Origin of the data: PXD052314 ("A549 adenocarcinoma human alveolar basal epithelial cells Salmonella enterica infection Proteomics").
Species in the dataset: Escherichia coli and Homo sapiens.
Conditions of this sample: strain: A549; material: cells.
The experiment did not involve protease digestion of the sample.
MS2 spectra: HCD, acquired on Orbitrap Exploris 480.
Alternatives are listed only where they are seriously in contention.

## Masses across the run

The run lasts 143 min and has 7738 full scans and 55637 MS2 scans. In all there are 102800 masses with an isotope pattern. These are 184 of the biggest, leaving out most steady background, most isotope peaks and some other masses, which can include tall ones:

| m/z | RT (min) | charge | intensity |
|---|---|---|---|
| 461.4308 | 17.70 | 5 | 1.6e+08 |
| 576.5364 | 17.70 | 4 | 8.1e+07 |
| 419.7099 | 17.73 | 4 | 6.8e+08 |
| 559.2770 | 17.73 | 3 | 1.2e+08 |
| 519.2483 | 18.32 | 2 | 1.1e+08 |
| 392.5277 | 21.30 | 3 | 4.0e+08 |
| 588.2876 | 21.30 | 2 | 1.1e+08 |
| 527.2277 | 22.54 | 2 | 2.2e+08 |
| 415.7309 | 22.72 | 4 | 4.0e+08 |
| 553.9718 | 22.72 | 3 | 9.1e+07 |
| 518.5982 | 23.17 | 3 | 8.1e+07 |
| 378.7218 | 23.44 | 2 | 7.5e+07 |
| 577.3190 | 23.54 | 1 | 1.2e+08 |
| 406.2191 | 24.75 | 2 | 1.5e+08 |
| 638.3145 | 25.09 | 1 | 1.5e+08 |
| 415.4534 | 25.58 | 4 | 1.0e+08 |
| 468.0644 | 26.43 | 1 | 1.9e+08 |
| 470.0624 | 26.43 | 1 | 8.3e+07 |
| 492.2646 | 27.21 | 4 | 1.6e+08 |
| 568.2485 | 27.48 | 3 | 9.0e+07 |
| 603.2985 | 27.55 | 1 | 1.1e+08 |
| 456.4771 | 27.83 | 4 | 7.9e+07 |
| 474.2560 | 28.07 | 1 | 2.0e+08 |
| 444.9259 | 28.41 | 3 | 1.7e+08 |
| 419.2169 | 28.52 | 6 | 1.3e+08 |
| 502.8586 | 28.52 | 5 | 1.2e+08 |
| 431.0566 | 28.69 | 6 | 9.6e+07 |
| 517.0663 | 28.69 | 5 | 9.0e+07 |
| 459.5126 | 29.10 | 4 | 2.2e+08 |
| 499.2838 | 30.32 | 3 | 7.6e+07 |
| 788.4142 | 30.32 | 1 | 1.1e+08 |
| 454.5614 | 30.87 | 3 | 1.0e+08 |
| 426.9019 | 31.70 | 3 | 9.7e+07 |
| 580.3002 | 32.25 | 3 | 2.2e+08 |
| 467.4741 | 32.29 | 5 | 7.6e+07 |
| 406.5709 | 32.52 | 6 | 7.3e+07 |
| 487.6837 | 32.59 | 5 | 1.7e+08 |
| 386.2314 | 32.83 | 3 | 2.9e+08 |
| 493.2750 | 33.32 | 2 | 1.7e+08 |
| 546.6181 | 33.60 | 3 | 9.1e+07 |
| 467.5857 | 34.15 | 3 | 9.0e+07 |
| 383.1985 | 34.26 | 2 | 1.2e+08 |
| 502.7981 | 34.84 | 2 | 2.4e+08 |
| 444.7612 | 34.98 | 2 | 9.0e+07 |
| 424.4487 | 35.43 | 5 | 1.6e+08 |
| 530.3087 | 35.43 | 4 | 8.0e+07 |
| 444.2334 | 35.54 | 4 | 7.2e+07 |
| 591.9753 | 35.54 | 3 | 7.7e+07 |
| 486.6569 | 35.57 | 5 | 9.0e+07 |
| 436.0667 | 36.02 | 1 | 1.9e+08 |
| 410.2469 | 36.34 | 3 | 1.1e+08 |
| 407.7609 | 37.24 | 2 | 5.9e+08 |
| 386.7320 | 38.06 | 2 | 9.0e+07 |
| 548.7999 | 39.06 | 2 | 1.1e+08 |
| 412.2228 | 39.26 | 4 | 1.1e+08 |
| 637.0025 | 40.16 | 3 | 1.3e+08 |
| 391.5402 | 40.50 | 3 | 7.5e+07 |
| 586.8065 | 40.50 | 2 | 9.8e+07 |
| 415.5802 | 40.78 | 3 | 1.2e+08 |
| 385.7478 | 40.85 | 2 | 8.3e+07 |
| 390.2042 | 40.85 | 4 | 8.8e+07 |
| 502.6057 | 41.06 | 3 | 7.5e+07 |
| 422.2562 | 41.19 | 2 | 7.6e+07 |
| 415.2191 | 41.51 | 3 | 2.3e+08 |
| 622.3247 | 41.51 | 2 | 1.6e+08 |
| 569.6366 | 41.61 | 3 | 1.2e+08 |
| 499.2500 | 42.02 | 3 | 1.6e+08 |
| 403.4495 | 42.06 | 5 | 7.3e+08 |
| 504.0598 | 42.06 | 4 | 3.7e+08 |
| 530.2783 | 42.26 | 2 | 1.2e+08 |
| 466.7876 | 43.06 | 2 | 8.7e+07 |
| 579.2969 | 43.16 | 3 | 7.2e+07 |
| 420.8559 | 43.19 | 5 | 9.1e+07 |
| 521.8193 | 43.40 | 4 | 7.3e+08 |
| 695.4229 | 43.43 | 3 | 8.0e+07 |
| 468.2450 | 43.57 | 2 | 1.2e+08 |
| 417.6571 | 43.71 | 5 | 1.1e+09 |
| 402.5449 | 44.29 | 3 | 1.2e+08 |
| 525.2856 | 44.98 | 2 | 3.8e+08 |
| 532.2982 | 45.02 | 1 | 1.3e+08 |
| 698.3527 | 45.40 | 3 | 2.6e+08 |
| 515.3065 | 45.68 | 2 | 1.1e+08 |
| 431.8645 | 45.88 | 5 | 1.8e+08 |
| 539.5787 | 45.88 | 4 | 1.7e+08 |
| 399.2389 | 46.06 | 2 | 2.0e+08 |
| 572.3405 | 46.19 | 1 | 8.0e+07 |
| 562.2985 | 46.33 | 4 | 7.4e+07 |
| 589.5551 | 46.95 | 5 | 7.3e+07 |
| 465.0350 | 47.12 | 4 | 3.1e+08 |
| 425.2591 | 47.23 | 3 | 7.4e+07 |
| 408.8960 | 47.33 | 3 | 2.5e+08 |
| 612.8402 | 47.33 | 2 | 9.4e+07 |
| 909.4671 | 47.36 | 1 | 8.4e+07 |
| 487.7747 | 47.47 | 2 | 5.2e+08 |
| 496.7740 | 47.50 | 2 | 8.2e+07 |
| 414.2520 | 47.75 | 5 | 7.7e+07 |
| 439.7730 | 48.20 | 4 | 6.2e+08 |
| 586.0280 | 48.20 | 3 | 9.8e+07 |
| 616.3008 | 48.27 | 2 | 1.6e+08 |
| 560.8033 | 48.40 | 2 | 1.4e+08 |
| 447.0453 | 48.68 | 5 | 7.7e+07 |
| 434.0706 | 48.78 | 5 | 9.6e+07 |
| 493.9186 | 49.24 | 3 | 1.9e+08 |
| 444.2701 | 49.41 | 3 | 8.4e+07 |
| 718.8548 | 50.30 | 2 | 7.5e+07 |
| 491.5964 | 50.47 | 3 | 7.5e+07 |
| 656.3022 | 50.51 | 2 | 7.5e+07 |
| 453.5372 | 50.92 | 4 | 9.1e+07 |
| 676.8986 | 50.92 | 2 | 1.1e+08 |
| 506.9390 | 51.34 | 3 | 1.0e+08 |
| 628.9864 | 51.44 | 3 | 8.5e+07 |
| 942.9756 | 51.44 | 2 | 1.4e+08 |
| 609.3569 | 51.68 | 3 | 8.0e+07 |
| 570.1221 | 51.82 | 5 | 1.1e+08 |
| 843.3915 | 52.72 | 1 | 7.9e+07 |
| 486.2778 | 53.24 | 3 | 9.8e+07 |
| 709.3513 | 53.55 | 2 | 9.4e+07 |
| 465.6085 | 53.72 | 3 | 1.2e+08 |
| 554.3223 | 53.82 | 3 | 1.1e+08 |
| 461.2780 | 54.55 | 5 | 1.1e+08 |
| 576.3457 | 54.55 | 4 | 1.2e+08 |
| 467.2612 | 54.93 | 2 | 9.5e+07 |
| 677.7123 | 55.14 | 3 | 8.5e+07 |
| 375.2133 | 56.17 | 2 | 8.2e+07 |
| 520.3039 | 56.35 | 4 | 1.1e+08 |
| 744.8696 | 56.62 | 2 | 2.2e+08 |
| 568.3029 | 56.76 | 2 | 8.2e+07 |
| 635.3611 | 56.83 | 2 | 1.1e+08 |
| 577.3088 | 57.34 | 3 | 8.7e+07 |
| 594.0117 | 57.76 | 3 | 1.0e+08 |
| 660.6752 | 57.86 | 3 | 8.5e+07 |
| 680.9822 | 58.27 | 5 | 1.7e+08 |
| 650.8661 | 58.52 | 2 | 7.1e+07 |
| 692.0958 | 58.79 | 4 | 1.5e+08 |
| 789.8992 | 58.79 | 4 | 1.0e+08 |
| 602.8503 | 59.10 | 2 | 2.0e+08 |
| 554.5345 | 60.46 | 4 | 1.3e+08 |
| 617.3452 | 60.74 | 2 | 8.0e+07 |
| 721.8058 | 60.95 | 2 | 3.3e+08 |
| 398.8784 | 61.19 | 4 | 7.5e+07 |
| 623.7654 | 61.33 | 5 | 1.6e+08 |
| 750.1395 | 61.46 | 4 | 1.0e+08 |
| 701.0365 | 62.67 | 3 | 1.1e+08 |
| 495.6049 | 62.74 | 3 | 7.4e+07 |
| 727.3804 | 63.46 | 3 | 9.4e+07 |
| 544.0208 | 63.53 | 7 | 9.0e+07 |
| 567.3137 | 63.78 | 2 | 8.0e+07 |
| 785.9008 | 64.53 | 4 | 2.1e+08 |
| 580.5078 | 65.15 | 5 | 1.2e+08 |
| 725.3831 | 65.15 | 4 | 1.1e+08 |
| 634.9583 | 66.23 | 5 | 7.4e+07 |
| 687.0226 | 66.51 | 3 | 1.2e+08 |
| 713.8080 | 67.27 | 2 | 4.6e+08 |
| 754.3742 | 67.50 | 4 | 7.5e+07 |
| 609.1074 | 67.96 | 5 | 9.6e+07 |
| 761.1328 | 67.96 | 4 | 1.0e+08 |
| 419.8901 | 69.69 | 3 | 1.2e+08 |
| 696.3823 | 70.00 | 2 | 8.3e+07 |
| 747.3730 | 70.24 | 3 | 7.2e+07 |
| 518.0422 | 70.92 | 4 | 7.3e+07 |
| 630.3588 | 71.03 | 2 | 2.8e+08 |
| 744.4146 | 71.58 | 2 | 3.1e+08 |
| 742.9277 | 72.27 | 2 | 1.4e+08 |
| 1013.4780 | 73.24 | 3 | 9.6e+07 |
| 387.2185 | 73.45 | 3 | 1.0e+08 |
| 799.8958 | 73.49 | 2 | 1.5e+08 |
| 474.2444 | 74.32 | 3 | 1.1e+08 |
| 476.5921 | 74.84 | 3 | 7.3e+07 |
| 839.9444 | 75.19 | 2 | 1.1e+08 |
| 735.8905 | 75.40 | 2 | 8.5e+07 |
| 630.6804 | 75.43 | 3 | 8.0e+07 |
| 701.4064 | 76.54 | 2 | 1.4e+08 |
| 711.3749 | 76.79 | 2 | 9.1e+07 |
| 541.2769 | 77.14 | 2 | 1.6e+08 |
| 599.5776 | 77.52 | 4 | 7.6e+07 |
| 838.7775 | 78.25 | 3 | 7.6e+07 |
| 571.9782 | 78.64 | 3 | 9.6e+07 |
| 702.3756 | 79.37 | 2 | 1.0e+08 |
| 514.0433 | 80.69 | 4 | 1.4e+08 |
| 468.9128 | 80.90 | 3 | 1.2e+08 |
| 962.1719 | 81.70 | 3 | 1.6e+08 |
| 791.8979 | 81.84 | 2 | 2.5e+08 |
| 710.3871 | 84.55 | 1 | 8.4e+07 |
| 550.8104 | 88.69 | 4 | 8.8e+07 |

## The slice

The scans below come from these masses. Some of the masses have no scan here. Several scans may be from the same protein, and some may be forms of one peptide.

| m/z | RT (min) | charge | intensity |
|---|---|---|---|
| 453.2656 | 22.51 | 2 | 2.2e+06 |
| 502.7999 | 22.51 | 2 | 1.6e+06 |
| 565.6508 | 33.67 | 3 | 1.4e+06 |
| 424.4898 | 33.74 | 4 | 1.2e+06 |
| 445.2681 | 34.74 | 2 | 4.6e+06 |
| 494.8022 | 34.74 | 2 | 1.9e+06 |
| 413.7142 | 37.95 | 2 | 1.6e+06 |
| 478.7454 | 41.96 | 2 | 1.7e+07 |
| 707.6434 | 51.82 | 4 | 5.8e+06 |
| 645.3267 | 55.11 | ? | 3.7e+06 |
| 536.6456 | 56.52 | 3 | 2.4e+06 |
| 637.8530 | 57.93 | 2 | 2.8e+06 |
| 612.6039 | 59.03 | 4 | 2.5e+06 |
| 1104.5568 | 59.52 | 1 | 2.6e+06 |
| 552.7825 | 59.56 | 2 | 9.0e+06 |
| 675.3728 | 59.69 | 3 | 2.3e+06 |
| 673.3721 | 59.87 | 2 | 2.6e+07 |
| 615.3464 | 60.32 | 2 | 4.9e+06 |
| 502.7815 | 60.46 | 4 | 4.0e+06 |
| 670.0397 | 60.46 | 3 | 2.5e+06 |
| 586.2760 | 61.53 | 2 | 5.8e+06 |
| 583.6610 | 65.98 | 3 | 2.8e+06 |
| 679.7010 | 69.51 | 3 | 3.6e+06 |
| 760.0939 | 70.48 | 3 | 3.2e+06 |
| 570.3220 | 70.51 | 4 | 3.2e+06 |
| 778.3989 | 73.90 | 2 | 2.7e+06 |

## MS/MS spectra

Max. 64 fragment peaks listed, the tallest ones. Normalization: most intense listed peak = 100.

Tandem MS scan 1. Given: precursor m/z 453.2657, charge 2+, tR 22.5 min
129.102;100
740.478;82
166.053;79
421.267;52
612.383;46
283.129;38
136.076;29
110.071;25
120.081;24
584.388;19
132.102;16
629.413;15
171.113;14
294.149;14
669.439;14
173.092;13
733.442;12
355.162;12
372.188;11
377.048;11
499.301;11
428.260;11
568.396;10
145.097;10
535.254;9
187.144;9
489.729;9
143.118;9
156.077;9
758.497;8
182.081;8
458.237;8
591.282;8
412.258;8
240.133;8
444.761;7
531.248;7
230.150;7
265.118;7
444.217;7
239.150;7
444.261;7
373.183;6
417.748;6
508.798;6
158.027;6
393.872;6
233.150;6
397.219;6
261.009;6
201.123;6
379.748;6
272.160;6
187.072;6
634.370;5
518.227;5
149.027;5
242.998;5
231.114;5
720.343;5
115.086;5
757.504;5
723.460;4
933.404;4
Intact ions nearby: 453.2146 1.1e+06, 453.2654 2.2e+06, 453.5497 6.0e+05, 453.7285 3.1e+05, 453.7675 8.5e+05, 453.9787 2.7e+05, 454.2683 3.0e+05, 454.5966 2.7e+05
Fragment annotation: 740.478 -> b7; 166.053 -> y1; 421.267 -> parent-64^2; 612.383 -> b6; 584.388 -> a6; 294.149 -> y2; 669.439 -> y6-64; 173.092 -> b2; 733.442 -> y6; 499.301 -> b5; 428.260 -> b4; 145.097 -> a2; 444.761 -> parent-18^2+i; 230.150 -> y2-64; 444.261 -> parent-18^2; 417.748 -> y7^2; 272.160 -> b3; 634.370 -> y5
Potential peptides:
* ATVRALKM[+15.9949], confident
From: C-1-tetrahydrofolate synthase, cytoplasmic (MTHFD1, P11586) (or a close relative)

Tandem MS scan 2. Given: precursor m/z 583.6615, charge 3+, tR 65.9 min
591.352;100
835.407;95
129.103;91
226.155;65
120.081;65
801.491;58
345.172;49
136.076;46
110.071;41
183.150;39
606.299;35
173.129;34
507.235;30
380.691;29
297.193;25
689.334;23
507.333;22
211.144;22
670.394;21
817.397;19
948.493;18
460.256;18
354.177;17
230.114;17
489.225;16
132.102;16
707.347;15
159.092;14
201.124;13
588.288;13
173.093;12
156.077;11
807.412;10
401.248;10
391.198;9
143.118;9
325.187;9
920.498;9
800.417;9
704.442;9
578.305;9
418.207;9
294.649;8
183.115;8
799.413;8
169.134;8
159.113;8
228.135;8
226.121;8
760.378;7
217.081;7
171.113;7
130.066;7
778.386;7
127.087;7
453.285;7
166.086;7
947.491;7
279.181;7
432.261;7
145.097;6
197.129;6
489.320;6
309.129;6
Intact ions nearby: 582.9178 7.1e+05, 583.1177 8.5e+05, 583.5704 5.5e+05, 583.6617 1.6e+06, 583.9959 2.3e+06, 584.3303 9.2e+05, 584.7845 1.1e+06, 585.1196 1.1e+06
Fragment annotation: 591.352 -> y5; 835.407 -> b10; 226.155 -> int PK; 801.491 -> y7; 345.172 -> b8-18^2; 136.076 -> immonium Y; 110.071 -> immonium H; 183.150 -> int LP-28; 606.299 -> b7; 173.129 -> int TV-28; 507.235 -> b6; 380.691 -> b9-18^2; 297.193 -> int PKA; 689.334 -> b8-18; 507.333 -> int PLPKA; 211.144 -> int LP; 670.394 -> int PLPKAY; 817.397 -> b10-18; 948.493 -> b11; 460.256 -> int PKAY; 354.177 -> b8^2; 230.114 -> int TAG; 489.225 -> b6-18; 132.102 -> y1; 707.347 -> b8; 201.124 -> int TV; 588.288 -> b7-18; 173.093 -> int TA; 807.412 -> a10; 401.248 -> y7^2; 143.118 -> int GL-28; 920.498 -> a11; 704.442 -> y6; 578.305 -> a7; 418.207 -> b10^2; 294.649 -> b7-18^2; 760.378 -> b9-18; 171.113 -> int GL; 778.386 -> b9; 145.097 -> int TA-28; 309.129 -> b4
Potential peptides:
* HGGGPTVTAGLPLPKAYI, confident
From: C-1-tetrahydrofolate synthase, cytoplasmic (MTHFD1, P11586)

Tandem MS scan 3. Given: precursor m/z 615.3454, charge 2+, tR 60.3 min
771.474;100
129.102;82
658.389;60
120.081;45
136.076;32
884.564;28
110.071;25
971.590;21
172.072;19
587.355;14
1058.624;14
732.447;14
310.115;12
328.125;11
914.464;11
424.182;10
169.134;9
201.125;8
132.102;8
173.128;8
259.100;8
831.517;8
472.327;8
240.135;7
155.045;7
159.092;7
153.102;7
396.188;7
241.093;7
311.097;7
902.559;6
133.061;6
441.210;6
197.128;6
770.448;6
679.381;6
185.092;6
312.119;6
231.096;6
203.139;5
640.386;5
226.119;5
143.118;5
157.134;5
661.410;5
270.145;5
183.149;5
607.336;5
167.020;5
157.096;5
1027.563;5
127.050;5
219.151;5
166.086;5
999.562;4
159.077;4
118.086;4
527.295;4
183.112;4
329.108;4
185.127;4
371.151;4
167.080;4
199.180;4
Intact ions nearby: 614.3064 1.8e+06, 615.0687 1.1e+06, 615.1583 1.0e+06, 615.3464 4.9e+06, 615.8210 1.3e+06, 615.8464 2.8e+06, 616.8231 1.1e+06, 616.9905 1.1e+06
Fragment annotation: 771.474 -> y7; 658.389 -> y6; 884.564 -> y8; 971.590 -> y9; 172.072 -> b2; 587.355 -> y5; 1058.624 -> y10; 328.125 -> b4-18; 914.464 -> b9; 201.125 -> int SI; 132.102 -> y1; 173.128 -> int SI-28; 472.327 -> y4; 155.045 -> b2-17; 241.093 -> b3-18; 441.210 -> b5-18; 203.139 -> y2; 640.386 -> y6-18; 1027.563 -> b10; 999.562 -> a10; 183.112 -> int SI-18; 329.108 -> b4-17; 185.127 -> y2-18
Potential peptides:
* GNSSIIADRIAL, confident
From: C-1-tetrahydrofolate synthase, cytoplasmic (MTHFD1, P11586)

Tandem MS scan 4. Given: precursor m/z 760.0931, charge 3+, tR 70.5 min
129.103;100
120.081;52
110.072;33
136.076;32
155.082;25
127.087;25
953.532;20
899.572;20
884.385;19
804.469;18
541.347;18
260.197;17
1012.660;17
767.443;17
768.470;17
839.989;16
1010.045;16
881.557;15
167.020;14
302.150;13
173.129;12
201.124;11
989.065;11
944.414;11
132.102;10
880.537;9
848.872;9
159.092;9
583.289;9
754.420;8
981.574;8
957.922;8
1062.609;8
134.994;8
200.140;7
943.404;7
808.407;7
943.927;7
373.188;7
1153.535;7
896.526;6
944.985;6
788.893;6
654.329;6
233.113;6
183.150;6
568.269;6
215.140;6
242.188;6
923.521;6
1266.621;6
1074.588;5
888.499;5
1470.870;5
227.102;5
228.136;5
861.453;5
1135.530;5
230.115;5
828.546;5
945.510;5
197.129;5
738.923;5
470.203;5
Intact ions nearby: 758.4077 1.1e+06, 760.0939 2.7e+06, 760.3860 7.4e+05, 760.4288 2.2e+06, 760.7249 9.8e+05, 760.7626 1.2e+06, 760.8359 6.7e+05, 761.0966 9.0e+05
Fragment annotation: 120.081 -> immonium F; 110.072 -> immonium H; 155.082 -> b2; 127.087 -> a2; 899.572 -> y8; 804.469 -> y15^2; 260.197 -> y2; 1012.660 -> y9; 839.989 -> y16^2; 1010.045 -> b20^2; 881.557 -> y8-18; 302.150 -> b3; 173.129 -> int SI-28; 201.124 -> int SI; 989.065 -> y19^2; 132.102 -> y1; 583.289 -> b6-17; 754.420 -> parent-17^3; 1062.609 -> y20^2; 200.140 -> int NI-28; 808.407 -> b8; 373.188 -> b4; 1153.535 -> b12; 896.526 -> y17^2; 944.985 -> b19-17^2; 654.329 -> b7-17; 568.269 -> b12-18^2; 242.188 -> y2-18; 1266.621 -> b13; 1470.870 -> y14; 228.136 -> int NI; 861.453 -> b17^2; 1135.530 -> b12-18; 828.546 -> y7; 470.203 -> b5-17
Potential peptides:
* GPFANIAHGNSSIIADRIALKL, confident
From: C-1-tetrahydrofolate synthase, cytoplasmic (MTHFD1, P11586)

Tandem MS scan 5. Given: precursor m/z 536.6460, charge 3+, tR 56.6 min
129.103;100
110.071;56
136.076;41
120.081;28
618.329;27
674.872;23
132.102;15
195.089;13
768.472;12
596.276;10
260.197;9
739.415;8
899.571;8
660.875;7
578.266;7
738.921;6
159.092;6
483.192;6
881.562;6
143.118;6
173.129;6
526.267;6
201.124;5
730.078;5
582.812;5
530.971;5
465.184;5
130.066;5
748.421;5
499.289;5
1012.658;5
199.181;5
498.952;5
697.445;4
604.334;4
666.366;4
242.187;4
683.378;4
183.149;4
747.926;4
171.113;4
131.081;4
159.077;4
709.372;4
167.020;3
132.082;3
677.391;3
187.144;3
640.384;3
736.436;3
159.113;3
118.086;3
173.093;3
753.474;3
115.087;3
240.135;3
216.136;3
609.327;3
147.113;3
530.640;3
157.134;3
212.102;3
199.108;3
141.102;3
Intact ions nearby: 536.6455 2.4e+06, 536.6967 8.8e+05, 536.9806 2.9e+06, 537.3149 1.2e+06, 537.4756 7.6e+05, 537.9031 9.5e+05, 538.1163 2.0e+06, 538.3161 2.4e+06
Compared with scan 4, the neutral mass is about 670.34 Da lighter. Shared peaks include that scan's y1, y2, y8 and y9. Moved by the same mass, divided by the ion's charge: that scan's b12 to 483.192 (b5 here), b13 to 596.276 (b6 here), b20^2 to 674.872 (b13^2 here).
Fragment annotation: 110.071 -> immonium H; 618.329 -> b12^2; 674.872 -> b13^2; 132.102 -> y1; 195.089 -> b2; 596.276 -> b6; 260.197 -> y2; 899.571 -> y8; 578.266 -> b6-18; 738.921 -> b14^2; 483.192 -> b5; 881.562 -> y8-18; 173.129 -> int SI-28; 526.267 -> b10^2; 201.124 -> int SI; 582.812 -> b11^2; 530.971 -> parent-17^3; 465.184 -> b5-18; 1012.658 -> y9; 666.366 -> b13-17^2; 242.187 -> y2-18; 709.372 -> b7; 187.144 -> y3^2; 609.327 -> b12-18^2; 530.640 -> parent-18^3
Potential peptides:
* HGNSSIIADRIALKL, confident
From: C-1-tetrahydrofolate synthase, cytoplasmic (MTHFD1, P11586)

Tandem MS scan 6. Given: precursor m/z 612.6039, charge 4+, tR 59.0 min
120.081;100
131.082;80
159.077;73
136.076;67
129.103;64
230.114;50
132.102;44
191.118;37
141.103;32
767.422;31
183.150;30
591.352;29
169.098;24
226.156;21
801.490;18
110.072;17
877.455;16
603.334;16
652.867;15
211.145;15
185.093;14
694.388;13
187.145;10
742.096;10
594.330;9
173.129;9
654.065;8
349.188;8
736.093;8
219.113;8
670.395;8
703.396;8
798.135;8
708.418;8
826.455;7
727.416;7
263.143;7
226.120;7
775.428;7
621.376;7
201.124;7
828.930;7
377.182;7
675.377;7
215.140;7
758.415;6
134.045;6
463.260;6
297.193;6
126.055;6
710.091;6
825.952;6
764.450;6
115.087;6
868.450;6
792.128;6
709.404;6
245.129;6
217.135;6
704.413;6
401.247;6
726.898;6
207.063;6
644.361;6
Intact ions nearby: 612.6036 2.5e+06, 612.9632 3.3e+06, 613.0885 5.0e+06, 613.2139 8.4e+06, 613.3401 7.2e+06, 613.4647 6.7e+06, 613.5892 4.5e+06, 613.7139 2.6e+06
Against scan 2, the neutral mass is about 698.42 Da heavier. Shared peaks include that scan's y1, y5, y7 and y7^2. Moved by the same mass, divided by the ion's charge: that scan's b8^2 to 703.396 (b14^2 here), b10^2 to 767.422 (b16^2 here).
Fragment annotation: 120.081 -> b2-17^2; 136.076 -> immonium Y; 230.114 -> int TAG; 132.102 -> y1; 767.422 -> b16^2; 591.352 -> y5; 801.490 -> y7; 110.072 -> immonium H; 603.334 -> b12^2; 652.867 -> b13^2; 694.388 -> b14-18^2; 594.330 -> b12-18^2; 670.395 -> int PLPKAY; 703.396 -> b14^2; 758.415 -> b16-18^2; 297.193 -> int PKA; 401.247 -> y7^2; 644.361 -> b13-17^2
Potential peptides:
* VRALKMHGGGPTVTAGLPLPKAYI, fairly confident
From: C-1-tetrahydrofolate synthase, cytoplasmic (MTHFD1, P11586)

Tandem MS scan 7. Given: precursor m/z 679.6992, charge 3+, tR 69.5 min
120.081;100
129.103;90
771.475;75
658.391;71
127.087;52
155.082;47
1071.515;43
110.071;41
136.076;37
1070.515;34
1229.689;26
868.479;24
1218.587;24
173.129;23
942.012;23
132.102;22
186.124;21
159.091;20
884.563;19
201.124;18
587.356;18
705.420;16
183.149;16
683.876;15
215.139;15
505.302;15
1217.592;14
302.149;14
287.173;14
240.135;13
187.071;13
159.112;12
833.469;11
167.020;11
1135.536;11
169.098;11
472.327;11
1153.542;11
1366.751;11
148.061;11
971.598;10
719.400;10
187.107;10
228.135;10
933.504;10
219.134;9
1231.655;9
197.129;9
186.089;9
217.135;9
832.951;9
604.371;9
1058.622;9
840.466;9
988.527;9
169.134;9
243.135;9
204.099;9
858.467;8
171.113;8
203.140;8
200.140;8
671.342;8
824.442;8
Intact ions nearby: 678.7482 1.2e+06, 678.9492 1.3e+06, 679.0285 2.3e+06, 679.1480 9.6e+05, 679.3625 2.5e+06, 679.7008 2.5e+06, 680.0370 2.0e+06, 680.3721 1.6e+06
Against scan 4, this peptide measures about 241.18 Da lighter. The peaks in common include that scan's b2, b3, b12 and y1. Shifted by that mass, divided by the ion's charge: that scan's y7 to 587.356 (y5 here), y8 to 658.391 (y6 here), y9 to 771.475 (y7 here), y14 to 1229.689 (y12 here), y15^2 to 683.876 (y13^2 here).
Fragment annotation: 120.081 -> immonium F; 771.475 -> y7; 658.391 -> y6; 127.087 -> a2; 155.082 -> b2; 110.071 -> immonium H; 1229.689 -> y12; 868.479 -> y17^2; 173.129 -> int SI-28; 942.012 -> y18^2; 132.102 -> y1; 884.563 -> y8; 201.124 -> int SI; 587.356 -> y5; 683.876 -> y13^2; 302.149 -> b3; 187.071 -> int AD; 1135.536 -> b12-18; 472.327 -> y4; 1153.542 -> b12; 1366.751 -> y13; 971.598 -> y9; 719.400 -> y14^2; 228.135 -> int NI; 933.504 -> y18-17^2; 186.089 -> int AN; 832.951 -> y16^2; 1058.622 -> y10; 203.140 -> y2; 200.140 -> int NI-28; 824.442 -> y16-17^2
Potential peptides:
* GPFANIAHGNSSIIADRIAL, confident
From: C-1-tetrahydrofolate synthase, cytoplasmic (MTHFD1, P11586)

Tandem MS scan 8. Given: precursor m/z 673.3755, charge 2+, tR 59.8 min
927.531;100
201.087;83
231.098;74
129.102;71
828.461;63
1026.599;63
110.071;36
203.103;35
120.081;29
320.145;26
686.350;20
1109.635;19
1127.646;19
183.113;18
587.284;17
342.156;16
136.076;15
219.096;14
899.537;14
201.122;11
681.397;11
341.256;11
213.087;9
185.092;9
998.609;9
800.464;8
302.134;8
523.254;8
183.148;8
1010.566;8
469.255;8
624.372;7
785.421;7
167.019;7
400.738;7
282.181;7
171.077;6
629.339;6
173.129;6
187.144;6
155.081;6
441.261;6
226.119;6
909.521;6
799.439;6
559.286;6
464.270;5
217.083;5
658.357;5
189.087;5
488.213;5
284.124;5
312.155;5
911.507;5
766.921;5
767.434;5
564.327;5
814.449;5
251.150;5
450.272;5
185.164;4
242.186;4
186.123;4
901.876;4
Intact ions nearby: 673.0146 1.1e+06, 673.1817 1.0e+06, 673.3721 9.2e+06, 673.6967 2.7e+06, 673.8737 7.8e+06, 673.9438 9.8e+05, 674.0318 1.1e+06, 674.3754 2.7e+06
Fragment annotation: 927.531 -> b9; 201.087 -> y2-18; 231.098 -> int TE; 828.461 -> b8; 1026.599 -> b10; 203.103 -> int TE-28; 120.081 -> immonium F; 320.145 -> y3; 1109.635 -> b11-18; 1127.646 -> b11; 183.113 -> int VT-18; 219.096 -> y2; 899.537 -> a9; 201.122 -> int VT; 681.397 -> b7; 341.256 -> b3; 213.087 -> int TE-18; 998.609 -> a10; 800.464 -> a8; 302.134 -> y3-18; 624.372 -> b6; 173.129 -> int VT-28; 155.081 -> int GP; 909.521 -> b9-18; 464.270 -> b9^2; 284.124 -> int GPE; 564.327 -> b11^2; 242.186 -> b2
Potential peptides:
* KLVGPEGFVVTEA, fairly confident
From: C-1-tetrahydrofolate synthase, cytoplasmic (MTHFD1, P11586)

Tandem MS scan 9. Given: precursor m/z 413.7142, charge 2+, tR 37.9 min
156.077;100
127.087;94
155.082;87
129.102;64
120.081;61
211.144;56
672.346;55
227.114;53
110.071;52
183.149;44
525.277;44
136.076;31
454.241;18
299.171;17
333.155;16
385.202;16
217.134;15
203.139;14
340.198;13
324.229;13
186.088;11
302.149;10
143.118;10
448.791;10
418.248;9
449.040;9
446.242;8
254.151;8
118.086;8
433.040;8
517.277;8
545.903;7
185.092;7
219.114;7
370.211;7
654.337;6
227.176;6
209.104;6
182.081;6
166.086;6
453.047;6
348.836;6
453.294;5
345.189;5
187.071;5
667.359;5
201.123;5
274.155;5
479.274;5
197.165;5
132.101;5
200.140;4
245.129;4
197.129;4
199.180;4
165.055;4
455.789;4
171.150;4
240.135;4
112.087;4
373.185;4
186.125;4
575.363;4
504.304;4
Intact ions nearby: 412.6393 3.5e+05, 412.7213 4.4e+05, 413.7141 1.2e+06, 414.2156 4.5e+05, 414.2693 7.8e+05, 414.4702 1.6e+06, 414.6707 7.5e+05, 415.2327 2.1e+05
Relative to scan 4, the neutral mass is about 1451.84 Da lighter. The peaks in common include scan 4's b2, b3 and b4.
Fragment annotation: 156.077 -> y1; 127.087 -> a2; 155.082 -> b2; 120.081 -> immonium F; 672.346 -> y6; 227.114 -> y2; 110.071 -> immonium H; 525.277 -> y5; 454.241 -> y4; 299.171 -> int ANI; 333.155 -> int FAN; 385.202 -> y7^2; 217.134 -> int PF-28; 340.198 -> y3; 186.088 -> int AN; 302.149 -> b3; 446.242 -> int FANI; 219.114 -> y4-17^2; 370.211 -> int ANIA; 209.104 -> y2-18; 274.155 -> a3; 245.129 -> int PF; 373.185 -> b4
Potential peptides:
* GPFANIAH, confident
From: C-1-tetrahydrofolate synthase, cytoplasmic (MTHFD1, P11586) (or a close relative)

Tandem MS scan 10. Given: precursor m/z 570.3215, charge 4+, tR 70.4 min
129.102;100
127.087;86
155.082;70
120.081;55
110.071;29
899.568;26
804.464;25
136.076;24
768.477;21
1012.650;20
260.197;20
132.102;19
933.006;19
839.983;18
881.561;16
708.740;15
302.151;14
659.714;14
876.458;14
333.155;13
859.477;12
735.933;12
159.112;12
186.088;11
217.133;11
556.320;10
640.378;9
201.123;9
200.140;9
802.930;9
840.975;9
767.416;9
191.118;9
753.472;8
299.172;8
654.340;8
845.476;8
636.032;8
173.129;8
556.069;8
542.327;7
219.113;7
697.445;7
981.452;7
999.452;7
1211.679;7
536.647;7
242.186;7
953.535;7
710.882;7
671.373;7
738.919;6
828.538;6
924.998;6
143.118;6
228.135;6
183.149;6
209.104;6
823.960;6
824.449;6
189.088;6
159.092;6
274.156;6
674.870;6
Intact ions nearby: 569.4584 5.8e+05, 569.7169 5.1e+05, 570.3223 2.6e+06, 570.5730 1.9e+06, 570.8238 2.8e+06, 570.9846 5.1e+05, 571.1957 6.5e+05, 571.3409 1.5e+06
The same neutral mass as scan 4, at another charge and at about the same time. Recurring here: that scan's b3, y1, y2, y7, y8, y9, y15^2 and y16^2.
Fragment annotation: 127.087 -> a2; 155.082 -> b2; 120.081 -> immonium F; 110.071 -> immonium H; 899.568 -> y8; 804.464 -> y15^2; 1012.650 -> y9; 260.197 -> y2; 132.102 -> y1; 839.983 -> y16^2; 881.561 -> y8-18; 708.740 -> y20^3; 302.151 -> b3; 659.714 -> y19^3; 333.155 -> int FAN; 735.933 -> y14^2; 186.088 -> int AN; 556.320 -> y21^4+i; 201.123 -> int SI; 200.140 -> int NI-28; 191.118 -> int FA-28; 299.172 -> int ANI; 636.032 -> y18^3; 173.129 -> int SI-28; 556.069 -> y21^4; 219.113 -> int FA; 536.647 -> y15^3; 242.186 -> y2-18; 828.538 -> y7; 228.135 -> int NI; 209.104 -> int AH; 274.156 -> a3
Potential peptides:
* GPFANIAHGNSSIIADRIALKL, confident
From: C-1-tetrahydrofolate synthase, cytoplasmic (MTHFD1, P11586)

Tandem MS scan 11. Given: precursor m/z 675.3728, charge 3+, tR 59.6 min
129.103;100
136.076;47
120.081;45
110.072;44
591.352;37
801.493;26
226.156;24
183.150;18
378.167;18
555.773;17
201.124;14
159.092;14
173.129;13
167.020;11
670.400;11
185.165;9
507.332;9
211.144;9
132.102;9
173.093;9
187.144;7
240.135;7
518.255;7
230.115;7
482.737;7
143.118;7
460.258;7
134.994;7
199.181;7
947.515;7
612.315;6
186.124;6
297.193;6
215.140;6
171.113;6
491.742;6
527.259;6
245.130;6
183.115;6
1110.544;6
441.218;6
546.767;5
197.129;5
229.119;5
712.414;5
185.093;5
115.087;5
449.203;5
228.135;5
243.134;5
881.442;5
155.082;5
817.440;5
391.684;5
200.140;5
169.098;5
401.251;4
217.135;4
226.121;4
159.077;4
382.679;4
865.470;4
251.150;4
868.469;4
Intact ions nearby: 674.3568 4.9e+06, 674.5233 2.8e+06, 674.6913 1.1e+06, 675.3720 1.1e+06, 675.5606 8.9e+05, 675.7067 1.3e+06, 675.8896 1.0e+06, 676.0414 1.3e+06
Relative to scan 2, the neutral mass is about 275.13 Da heavier. The peaks in common include scan 2's y1, y5, y7 and y7^2. Shifted by that mass, divided by the ion's charge: scan 2's b7 to 881.442 (b9 here), b8^2 to 491.742 (b10^2 here), b10 to 1110.544 (b12 here), b10^2 to 555.773 (b12^2 here).
Fragment annotation: 136.076 -> immonium Y; 110.072 -> immonium H; 591.352 -> y5; 801.493 -> y7; 555.773 -> b12^2; 507.332 -> int PLPKA; 132.102 -> y1; 518.255 -> b11-18^2; 230.115 -> int TAG; 482.737 -> b10-18^2; 460.258 -> int PKAY; 612.315 -> b13^2; 297.193 -> int PKA; 491.742 -> b10^2; 527.259 -> b11^2; 1110.544 -> b12; 441.218 -> b9^2; 546.767 -> b12-18^2; 712.414 -> y14-17^2; 881.442 -> b9; 391.684 -> b8^2; 401.251 -> y7^2; 382.679 -> b8-18^2; 865.470 -> b18^2
Potential peptides:
* KM[+15.9949]HGGGPTVTAGLPLPKAYI, fairly confident
From: C-1-tetrahydrofolate synthase, cytoplasmic (MTHFD1, P11586)

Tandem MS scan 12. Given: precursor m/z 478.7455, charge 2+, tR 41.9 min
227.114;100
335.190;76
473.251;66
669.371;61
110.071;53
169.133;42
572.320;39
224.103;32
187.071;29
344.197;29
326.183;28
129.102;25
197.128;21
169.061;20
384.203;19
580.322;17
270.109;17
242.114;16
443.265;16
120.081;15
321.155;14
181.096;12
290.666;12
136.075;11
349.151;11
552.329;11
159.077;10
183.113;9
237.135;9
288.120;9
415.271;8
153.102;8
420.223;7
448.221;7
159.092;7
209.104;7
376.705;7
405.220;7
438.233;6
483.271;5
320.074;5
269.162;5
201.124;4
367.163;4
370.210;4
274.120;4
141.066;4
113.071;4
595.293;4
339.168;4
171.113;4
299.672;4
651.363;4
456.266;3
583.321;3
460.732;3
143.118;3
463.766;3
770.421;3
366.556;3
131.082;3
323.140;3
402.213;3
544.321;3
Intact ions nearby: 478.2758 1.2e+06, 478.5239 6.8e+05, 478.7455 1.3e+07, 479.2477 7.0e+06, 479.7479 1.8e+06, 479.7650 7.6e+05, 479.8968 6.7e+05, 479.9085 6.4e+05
Fragment annotation: 227.114 -> y2; 335.190 -> y6^2; 473.251 -> y4; 669.371 -> y6; 110.071 -> immonium H; 169.133 -> int PV-28; 572.320 -> y5; 187.071 -> b2; 344.197 -> int PVF; 326.183 -> y3; 197.128 -> int PV; 169.061 -> b2-18; 384.203 -> int FVH; 580.322 -> int PVFVH; 270.109 -> b3-18; 443.265 -> int PVFV; 120.081 -> immonium F; 159.077 -> a2; 237.135 -> int VH; 288.120 -> b3; 209.104 -> y2-18; 376.705 -> y7-18^2; 405.220 -> y8-18^2; 483.271 -> int VFVH; 367.163 -> b4-18; 770.421 -> y7
Potential peptides:
* EGTPVFVHA, confident
From: C-1-tetrahydrofolate synthase, cytoplasmic (MTHFD1, P11586) (or a close relative)

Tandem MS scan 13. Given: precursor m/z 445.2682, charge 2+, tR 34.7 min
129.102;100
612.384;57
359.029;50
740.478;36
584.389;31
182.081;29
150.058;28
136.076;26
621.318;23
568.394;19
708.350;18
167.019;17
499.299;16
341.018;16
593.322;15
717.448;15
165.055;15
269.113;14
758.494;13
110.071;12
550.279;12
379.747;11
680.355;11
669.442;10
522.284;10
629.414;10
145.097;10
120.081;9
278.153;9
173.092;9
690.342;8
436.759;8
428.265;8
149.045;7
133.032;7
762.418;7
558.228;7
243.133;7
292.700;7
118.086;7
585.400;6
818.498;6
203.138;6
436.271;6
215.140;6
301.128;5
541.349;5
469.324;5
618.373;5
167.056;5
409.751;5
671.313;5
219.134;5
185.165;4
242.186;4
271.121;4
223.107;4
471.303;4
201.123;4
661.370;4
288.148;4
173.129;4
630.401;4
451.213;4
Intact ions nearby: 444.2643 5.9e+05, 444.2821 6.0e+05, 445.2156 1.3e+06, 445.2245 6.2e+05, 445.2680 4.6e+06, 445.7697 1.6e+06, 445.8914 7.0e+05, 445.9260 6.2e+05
Compared with scan 1, this peptide measures about 16.00 Da lighter. The peaks in common include that scan's b2, b4, b5, b6 and b7. Shifted by that mass, divided by the ion's charge: that scan's y1 to 150.058, y2 to 278.153, y5 to 618.373, y6 to 717.448, y7^2 to 409.751.
Fragment annotation: 612.384 -> b6; 740.478 -> b7; 584.389 -> a6; 150.058 -> y1; 499.299 -> b5; 717.448 -> y6; 145.097 -> a2; 278.153 -> y2; 173.092 -> b2; 436.759 -> parent-17^2; 428.265 -> b4; 818.498 -> y7; 469.324 -> int RALK; 618.373 -> y5; 409.751 -> y7^2; 471.303 -> a5
Potential peptides:
* ATVRALKM, confident
From: C-1-tetrahydrofolate synthase, cytoplasmic (MTHFD1, P11586) (or a close relative)

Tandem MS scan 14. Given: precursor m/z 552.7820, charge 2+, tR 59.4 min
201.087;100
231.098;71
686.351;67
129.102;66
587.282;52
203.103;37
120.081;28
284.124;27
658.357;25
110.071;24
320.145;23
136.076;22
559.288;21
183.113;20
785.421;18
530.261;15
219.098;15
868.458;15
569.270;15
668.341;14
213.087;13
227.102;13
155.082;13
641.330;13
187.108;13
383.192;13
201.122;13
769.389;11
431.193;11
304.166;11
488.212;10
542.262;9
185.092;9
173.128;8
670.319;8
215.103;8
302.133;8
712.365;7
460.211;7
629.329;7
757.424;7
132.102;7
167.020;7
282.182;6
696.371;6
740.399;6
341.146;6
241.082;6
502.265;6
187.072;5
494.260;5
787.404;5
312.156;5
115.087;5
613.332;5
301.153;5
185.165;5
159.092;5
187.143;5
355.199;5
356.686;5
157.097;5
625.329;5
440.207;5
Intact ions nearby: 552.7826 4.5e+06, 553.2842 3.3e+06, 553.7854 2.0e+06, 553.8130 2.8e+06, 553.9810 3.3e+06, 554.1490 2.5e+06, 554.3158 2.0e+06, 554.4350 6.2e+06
Relative to scan 8, the neutral mass is about 241.19 Da lighter. Recurring here: that scan's y2 and y3. Moved by the same mass: scan 8's b6 to 383.192 (b4 here), b8 to 587.282 (b6 here), b9 to 686.351 (b7 here), b10 to 785.421 (b8 here).
Fragment annotation: 201.087 -> y2-18; 231.098 -> int TE; 686.351 -> b7; 129.102 -> a2; 587.282 -> b6; 203.103 -> int TE-28; 120.081 -> immonium F; 284.124 -> int GPE; 658.357 -> a7; 320.145 -> y3; 559.288 -> a6; 183.113 -> int VT-18; 785.421 -> b8; 530.261 -> int PEGFV; 219.098 -> y2; 868.458 -> b9-18; 569.270 -> b6-18; 668.341 -> b7-18; 213.087 -> int TE-18; 227.102 -> int PE; 155.082 -> int GP; 383.192 -> b4; 201.122 -> int VT; 431.193 -> int PEGF; 304.166 -> int GFV; 173.128 -> int VT-28; 302.133 -> y3-18; 629.329 -> int PEGFVV; 757.424 -> a8; 341.146 -> int GPEG; 187.072 -> int EG; 355.199 -> a4; 157.097 -> b2
Potential peptides:
* VGPEGFVVTEA, confident
From: C-1-tetrahydrofolate synthase, cytoplasmic (MTHFD1, P11586)

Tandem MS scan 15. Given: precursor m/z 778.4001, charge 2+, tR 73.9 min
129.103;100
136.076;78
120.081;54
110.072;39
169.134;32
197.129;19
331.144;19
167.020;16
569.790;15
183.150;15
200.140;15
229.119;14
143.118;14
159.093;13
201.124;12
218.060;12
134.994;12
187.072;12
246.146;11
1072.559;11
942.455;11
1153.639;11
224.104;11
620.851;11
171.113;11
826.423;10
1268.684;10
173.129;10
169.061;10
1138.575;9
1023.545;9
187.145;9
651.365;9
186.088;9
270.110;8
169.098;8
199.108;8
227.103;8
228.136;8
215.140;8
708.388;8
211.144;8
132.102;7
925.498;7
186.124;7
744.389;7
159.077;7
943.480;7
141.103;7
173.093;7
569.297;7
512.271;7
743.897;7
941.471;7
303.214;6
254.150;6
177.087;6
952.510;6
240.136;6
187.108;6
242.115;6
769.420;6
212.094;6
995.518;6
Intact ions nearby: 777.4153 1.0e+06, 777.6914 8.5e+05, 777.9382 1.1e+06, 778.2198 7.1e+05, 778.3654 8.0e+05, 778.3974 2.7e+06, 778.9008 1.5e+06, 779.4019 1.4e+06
Against scan 12, the neutral mass is about 599.31 Da heavier. The peaks in common include that scan's b2. Moved by the same mass: scan 12's y2 to 826.423 (y8 here), y3 to 925.498 (y9 here), y4 to 1072.559 (y10 here), y6 to 1268.684 (y12 here).
Fragment annotation: 120.081 -> immonium F; 110.072 -> immonium H; 229.119 -> y2-17; 187.072 -> b2; 246.146 -> y2; 1072.559 -> y10; 826.423 -> y8; 1268.684 -> y12; 169.061 -> b2-18; 651.365 -> int PVFVHA; 270.110 -> b3-18; 228.136 -> y2-18; 132.102 -> y1; 925.498 -> y9; 159.077 -> a2
Potential peptides:
* EGTPVFVHAGPFANI, confident
From: C-1-tetrahydrofolate synthase, cytoplasmic (MTHFD1, P11586) (or a close relative)

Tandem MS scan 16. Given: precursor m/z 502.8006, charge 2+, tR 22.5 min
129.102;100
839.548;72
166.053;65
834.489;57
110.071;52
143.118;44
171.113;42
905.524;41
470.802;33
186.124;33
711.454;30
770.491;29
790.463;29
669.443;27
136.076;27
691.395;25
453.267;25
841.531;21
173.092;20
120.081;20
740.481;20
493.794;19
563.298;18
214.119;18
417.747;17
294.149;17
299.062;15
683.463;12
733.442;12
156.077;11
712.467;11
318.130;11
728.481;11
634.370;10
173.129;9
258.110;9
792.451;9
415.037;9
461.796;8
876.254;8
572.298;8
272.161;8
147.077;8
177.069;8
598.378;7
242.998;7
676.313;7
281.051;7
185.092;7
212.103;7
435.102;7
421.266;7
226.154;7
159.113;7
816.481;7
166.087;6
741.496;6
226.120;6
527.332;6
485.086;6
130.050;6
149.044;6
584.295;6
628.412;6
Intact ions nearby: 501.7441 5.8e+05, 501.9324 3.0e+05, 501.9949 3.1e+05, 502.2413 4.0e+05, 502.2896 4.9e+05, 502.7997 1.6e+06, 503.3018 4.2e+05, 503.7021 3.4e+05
Against scan 1, this peptide measures about 99.07 Da heavier. The peaks in common include that scan's y1, y2, y5, y6 and y7^2. Shifted by that mass: that scan's b2 to 272.161 (b3 here), b4 to 527.332 (b5 here), b6 to 711.454 (b7 here), b7 to 839.548 (b8 here).
Fragment annotation: 839.548 -> b8; 166.053 -> y1; 834.489 -> y7; 143.118 -> a2; 171.113 -> b2; 905.524 -> y8; 470.802 -> parent-64^2; 711.454 -> b7; 770.491 -> y7-64; 669.443 -> y6-64; 453.267 -> y8^2; 841.531 -> y8-64; 493.794 -> parent-18^2; 417.747 -> y7^2; 294.149 -> y2; 733.442 -> y6; 634.370 -> y5; 272.161 -> b3; 421.266 -> y8-64^2; 816.481 -> y7-18; 527.332 -> b5
Potential peptides:
* VATVRALKM[+15.9949], confident
From: C-1-tetrahydrofolate synthase, cytoplasmic (MTHFD1, P11586) (or a close relative)

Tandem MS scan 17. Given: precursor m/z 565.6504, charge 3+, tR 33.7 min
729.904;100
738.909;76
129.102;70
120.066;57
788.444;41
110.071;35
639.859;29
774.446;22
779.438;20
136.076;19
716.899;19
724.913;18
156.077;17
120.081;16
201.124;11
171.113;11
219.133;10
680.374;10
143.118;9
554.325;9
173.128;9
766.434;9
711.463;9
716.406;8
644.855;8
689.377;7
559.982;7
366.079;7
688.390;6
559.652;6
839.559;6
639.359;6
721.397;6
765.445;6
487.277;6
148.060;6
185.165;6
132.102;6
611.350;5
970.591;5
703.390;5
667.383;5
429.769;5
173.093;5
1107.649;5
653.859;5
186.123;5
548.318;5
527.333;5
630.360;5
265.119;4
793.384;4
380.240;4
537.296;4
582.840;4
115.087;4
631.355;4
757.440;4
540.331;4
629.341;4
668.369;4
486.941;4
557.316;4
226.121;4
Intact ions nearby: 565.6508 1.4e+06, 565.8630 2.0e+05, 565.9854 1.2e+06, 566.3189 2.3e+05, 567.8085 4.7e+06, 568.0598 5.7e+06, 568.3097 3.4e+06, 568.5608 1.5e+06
Against scan 16, the neutral mass is about 690.34 Da heavier. The peaks in common include scan 16's b2, b5, b7 and b8.
Fragment annotation: 729.904 -> b15-18^2; 738.909 -> b15^2; 120.066 -> y1; 788.444 -> b16^2; 110.071 -> immonium H; 639.859 -> b13^2; 779.438 -> b16-18^2; 201.124 -> y2-18; 171.113 -> b2; 219.133 -> y2; 143.118 -> a2; 554.325 -> b10^2; 711.463 -> b7; 559.982 -> parent-17^3; 688.390 -> b14^2; 559.652 -> parent-18^3; 839.559 -> b8; 611.350 -> b12^2; 970.591 -> b9; 703.390 -> y14-18^2; 173.093 -> int AT; 1107.649 -> b10; 653.859 -> y13-18^2; 527.333 -> b5; 582.840 -> b11^2; 631.355 -> b13-17^2
Potential peptides:
* VATVRALKMHGGGPTVT, confident
From: C-1-tetrahydrofolate synthase, cytoplasmic (MTHFD1, P11586)

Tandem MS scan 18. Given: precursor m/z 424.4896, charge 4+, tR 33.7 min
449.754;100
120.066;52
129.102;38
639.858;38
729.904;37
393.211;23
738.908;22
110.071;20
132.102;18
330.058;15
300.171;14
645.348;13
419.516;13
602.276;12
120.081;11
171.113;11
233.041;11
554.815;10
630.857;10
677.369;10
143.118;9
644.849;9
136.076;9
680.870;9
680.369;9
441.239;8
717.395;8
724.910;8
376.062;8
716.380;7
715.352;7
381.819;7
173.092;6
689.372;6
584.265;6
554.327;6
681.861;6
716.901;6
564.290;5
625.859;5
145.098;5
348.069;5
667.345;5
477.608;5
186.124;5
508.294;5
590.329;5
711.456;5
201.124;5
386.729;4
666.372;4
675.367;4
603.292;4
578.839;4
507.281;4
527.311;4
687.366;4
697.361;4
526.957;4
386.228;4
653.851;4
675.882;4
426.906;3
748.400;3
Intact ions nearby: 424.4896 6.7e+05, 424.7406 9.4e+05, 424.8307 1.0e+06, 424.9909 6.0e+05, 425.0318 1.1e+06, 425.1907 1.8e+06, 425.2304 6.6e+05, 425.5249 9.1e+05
The same neutral mass as scan 17, at another charge and at about the same time. The peaks in common include scan 17's b2, b7, b10^2, b13^2, b15^2 and y1.
Fragment annotation: 120.066 -> y1; 639.858 -> b13^2; 729.904 -> b15-18^2; 738.908 -> b15^2; 110.071 -> immonium H; 171.113 -> b2; 630.857 -> b13-18^2; 143.118 -> a2; 554.327 -> b10^2; 711.456 -> b7; 201.124 -> y2-18; 653.851 -> y13-18^2; 426.906 -> b13^3
Potential peptides:
* VATVRALKMHGGGPTVT, fairly confident
From: C-1-tetrahydrofolate synthase, cytoplasmic (MTHFD1, P11586)

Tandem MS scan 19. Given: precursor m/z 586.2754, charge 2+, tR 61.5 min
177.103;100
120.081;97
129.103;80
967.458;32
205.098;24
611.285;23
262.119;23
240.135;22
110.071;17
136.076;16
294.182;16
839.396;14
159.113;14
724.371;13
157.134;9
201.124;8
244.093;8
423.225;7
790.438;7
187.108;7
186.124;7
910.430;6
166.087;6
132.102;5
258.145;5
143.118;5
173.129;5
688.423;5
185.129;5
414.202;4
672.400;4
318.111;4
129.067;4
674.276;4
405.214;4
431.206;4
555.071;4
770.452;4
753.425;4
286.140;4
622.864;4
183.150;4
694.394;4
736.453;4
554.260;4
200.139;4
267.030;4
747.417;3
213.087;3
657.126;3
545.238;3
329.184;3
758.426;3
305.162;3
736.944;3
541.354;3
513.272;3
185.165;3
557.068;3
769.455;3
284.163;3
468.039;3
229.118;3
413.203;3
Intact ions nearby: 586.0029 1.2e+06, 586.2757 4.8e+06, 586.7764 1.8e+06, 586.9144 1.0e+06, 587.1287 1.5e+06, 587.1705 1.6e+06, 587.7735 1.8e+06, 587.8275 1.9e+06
Fragment annotation: 177.103 -> a2; 120.081 -> immonium F; 967.458 -> y9; 205.098 -> b2; 611.285 -> y5; 262.119 -> b3; 240.135 -> int EK-18; 294.182 -> y2; 839.396 -> y7; 724.371 -> y6; 201.124 -> int DI-28; 244.093 -> int GAD; 423.225 -> y3; 910.430 -> y8; 166.087 -> y1; 258.145 -> int EK; 318.111 -> int GME; 129.067 -> int GA; 405.214 -> y3-18; 286.140 -> int DIG; 554.260 -> y4; 229.118 -> int DI
Potential peptides:
* GFGADIGMEKF, confident
From: C-1-tetrahydrofolate synthase, cytoplasmic (MTHFD1, P11586) (or a close relative)

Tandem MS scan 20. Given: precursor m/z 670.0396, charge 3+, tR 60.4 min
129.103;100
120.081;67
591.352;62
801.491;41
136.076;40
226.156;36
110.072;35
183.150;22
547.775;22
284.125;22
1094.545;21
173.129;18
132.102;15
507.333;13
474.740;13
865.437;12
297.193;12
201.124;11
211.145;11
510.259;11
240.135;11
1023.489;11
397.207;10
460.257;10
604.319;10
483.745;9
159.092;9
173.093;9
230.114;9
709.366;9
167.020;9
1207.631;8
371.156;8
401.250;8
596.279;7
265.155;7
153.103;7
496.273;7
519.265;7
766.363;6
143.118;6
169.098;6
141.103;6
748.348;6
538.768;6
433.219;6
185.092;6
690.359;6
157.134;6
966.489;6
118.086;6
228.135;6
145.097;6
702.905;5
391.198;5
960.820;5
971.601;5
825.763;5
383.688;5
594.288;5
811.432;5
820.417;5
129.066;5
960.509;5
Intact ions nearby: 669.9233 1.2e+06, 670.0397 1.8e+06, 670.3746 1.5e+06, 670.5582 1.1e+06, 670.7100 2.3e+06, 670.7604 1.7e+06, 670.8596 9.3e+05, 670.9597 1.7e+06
Relative to scan 11, this peptide measures about 16.00 Da lighter. Shared peaks include that scan's y1, y5, y7 and y7^2. Shifted by that mass, divided by the ion's charge: that scan's b8^2 to 383.688, b9 to 865.437, b9^2 to 433.219, b10^2 to 483.745, b11^2 to 519.265.
Fragment annotation: 591.352 -> y5; 801.491 -> y7; 136.076 -> immonium Y; 226.156 -> int PK; 110.072 -> immonium H; 183.150 -> int LP-28; 547.775 -> b12^2; 1094.545 -> b12; 173.129 -> int TV-28; 132.102 -> y1; 507.333 -> int PLPKA; 474.740 -> b10-18^2; 865.437 -> b9; 297.193 -> int PKA; 201.124 -> int TV; 211.145 -> int LP; 510.259 -> b11-18^2; 397.207 -> b3; 460.257 -> int PKAY; 604.319 -> b13^2; 483.745 -> b10^2; 173.093 -> int TA; 230.114 -> int TAG; 1207.631 -> b13; 401.250 -> y7^2; 519.265 -> b11^2; 766.363 -> b8; 538.768 -> b12-18^2; 433.219 -> b9^2; 966.489 -> b10; 145.097 -> int TA-28; 971.601 -> y9; 383.688 -> b8^2; 129.066 -> int AG
Potential peptides:
* KMHGGGPTVTAGLPLPKAYI, fairly confident
From: C-1-tetrahydrofolate synthase, cytoplasmic (MTHFD1, P11586)

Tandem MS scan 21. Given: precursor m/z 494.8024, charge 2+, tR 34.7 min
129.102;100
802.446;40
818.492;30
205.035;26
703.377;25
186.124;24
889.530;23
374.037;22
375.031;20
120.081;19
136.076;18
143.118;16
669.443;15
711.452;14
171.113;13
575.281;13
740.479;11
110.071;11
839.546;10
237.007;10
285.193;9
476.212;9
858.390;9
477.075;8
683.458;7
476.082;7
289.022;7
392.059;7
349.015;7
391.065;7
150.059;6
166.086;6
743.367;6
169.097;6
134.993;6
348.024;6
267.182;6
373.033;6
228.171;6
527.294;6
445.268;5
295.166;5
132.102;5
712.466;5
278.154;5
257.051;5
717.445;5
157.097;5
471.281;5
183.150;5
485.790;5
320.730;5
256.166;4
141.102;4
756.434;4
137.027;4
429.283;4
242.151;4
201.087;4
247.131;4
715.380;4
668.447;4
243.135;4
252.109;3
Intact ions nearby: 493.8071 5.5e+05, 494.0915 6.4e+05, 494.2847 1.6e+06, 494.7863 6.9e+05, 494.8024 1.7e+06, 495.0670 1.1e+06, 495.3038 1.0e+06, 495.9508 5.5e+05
Compared with scan 16, this peptide measures about 16.00 Da lighter. Recurring here: that scan's b2, b7 and b8. Shifted by that mass: scan 16's y1 to 150.059, y2 to 278.154, y6 to 717.445, y7 to 818.492, y8 to 889.530.
Fragment annotation: 818.492 -> y7; 889.530 -> y8; 143.118 -> a2; 711.452 -> b7; 171.113 -> b2; 839.546 -> b8; 683.458 -> a7; 150.059 -> y1; 445.268 -> y8^2; 278.154 -> y2; 717.445 -> y6
Potential peptides:
* VATVRALKM, confident
From: C-1-tetrahydrofolate synthase, cytoplasmic (MTHFD1, P11586) (or a close relative)

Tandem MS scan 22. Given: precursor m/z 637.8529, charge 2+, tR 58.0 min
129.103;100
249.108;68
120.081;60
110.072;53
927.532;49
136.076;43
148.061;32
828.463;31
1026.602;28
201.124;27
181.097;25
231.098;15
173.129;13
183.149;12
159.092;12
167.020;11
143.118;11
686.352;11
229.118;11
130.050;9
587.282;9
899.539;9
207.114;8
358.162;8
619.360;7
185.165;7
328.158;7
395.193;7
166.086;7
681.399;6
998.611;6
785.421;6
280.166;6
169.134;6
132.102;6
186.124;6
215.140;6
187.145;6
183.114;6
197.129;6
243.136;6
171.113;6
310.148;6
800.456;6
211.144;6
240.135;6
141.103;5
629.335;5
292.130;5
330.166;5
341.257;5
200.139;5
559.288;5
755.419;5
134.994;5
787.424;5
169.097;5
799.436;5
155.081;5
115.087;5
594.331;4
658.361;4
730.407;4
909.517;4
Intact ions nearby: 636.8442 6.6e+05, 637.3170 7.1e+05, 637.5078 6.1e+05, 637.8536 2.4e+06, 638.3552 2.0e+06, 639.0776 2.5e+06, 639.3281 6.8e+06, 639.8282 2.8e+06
Relative to scan 8, this peptide measures about 71.05 Da lighter. Shared peaks include that scan's b3, b7, b8, b9 and b10.
Fragment annotation: 249.108 -> y2; 120.081 -> immonium F; 927.532 -> b9; 148.061 -> y1; 828.463 -> b8; 1026.602 -> b10; 231.098 -> y2-18; 130.050 -> y1-18; 899.539 -> a9; 681.399 -> b7; 998.611 -> a10; 629.335 -> parent-17^2; 330.166 -> y3-18; 341.257 -> b3; 909.517 -> b9-18
Potential peptides:
* KLVGPEGFVVTE, confident
From: C-1-tetrahydrofolate synthase, cytoplasmic (MTHFD1, P11586)

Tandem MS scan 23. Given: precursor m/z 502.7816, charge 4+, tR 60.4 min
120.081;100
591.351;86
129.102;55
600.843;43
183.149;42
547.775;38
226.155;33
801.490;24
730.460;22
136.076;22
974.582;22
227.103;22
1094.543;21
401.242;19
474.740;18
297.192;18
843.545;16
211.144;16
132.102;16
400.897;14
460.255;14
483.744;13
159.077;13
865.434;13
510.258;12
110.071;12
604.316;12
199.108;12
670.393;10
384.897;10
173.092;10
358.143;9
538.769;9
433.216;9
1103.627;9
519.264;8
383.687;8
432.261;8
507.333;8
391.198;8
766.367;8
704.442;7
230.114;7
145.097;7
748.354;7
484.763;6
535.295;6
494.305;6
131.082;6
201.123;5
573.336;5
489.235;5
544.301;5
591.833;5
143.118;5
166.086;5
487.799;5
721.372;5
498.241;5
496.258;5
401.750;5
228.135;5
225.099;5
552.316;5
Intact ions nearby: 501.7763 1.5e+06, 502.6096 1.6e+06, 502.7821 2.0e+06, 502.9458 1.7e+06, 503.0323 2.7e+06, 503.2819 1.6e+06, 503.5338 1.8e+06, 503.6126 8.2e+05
Same neutral mass as scan 20, in a different charge state and at about the same time. Shared peaks include scan 20's b10^2, b11^2, b12, b12^2, b13^2, y1, y5 and y7.
Fragment annotation: 591.351 -> y5; 547.775 -> b12^2; 801.490 -> y7; 136.076 -> immonium Y; 1094.543 -> b12; 474.740 -> b10-18^2; 297.192 -> int PKA; 132.102 -> y1; 460.255 -> int PKAY; 483.744 -> b10^2; 865.434 -> b9; 510.258 -> b11-18^2; 110.071 -> immonium H; 604.316 -> b13^2; 670.393 -> int PLPKAY; 538.769 -> b12-18^2; 433.216 -> b9^2; 519.264 -> b11^2; 383.687 -> b8^2; 507.333 -> int PLPKA; 766.367 -> b8; 230.114 -> int TAG; 748.354 -> b8-18
Potential peptides:
* KMHGGGPTVTAGLPLPKAYI, confident
From: C-1-tetrahydrofolate synthase, cytoplasmic (MTHFD1, P11586)

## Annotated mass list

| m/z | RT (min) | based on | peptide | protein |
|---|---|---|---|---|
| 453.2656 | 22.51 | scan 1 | ATVRALKM[+15.9949] | MTHFD1 (or a close relative) |
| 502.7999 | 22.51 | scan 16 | VATVRALKM[+15.9949] | MTHFD1 (or a close relative) |
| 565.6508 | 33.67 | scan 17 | VATVRALKMHGGGPTVT | MTHFD1 |
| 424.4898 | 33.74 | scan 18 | VATVRALKMHGGGPTVT | MTHFD1 |
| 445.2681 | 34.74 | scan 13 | ATVRALKM | MTHFD1 (or a close relative) |
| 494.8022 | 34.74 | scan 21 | VATVRALKM | MTHFD1 (or a close relative) |
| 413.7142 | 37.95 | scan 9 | GPFANIAH | MTHFD1 (or a close relative) |
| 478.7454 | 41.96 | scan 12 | EGTPVFVHA | MTHFD1 (or a close relative) |
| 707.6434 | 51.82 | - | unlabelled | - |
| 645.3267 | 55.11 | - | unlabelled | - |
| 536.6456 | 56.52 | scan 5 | HGNSSIIADRIALKL | MTHFD1 |
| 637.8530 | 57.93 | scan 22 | KLVGPEGFVVTE | MTHFD1 |
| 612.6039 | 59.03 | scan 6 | VRALKMHGGGPTVTAGLPLPKAYI | MTHFD1 |
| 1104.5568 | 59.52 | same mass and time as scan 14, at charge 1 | VGPEGFVVTEA | MTHFD1 |
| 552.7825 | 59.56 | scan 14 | VGPEGFVVTEA | MTHFD1 |
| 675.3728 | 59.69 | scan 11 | KM[+15.9949]HGGGPTVTAGLPLPKAYI | MTHFD1 |
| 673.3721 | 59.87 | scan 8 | KLVGPEGFVVTEA | MTHFD1 |
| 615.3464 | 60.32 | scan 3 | GNSSIIADRIAL | MTHFD1 |
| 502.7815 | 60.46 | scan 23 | KMHGGGPTVTAGLPLPKAYI | MTHFD1 |
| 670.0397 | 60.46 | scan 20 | KMHGGGPTVTAGLPLPKAYI | MTHFD1 |
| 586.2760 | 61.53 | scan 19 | GFGADIGMEKF | MTHFD1 (or a close relative) |
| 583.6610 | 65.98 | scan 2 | HGGGPTVTAGLPLPKAYI | MTHFD1 |
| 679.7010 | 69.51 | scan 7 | GPFANIAHGNSSIIADRIAL | MTHFD1 |
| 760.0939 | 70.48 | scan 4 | GPFANIAHGNSSIIADRIALKL | MTHFD1 |
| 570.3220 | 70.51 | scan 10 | GPFANIAHGNSSIIADRIALKL | MTHFD1 |
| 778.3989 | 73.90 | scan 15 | EGTPVFVHAGPFANI | MTHFD1 (or a close relative) |

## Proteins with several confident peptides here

- Scans 1, 2, 3, 4, 5, 6, 7, 8, 9, 10, 11, 12, 13, 14, 15, 16, 17, 18, 19, 20, 21, 22 and 23: 17 peptides of C-1-tetrahydrofolate synthase, cytoplasmic (MTHFD1, P11586). These scans cover residues 628-680 and 698-724 of its 935 residues. 6 of the peptides could also come from a close relative.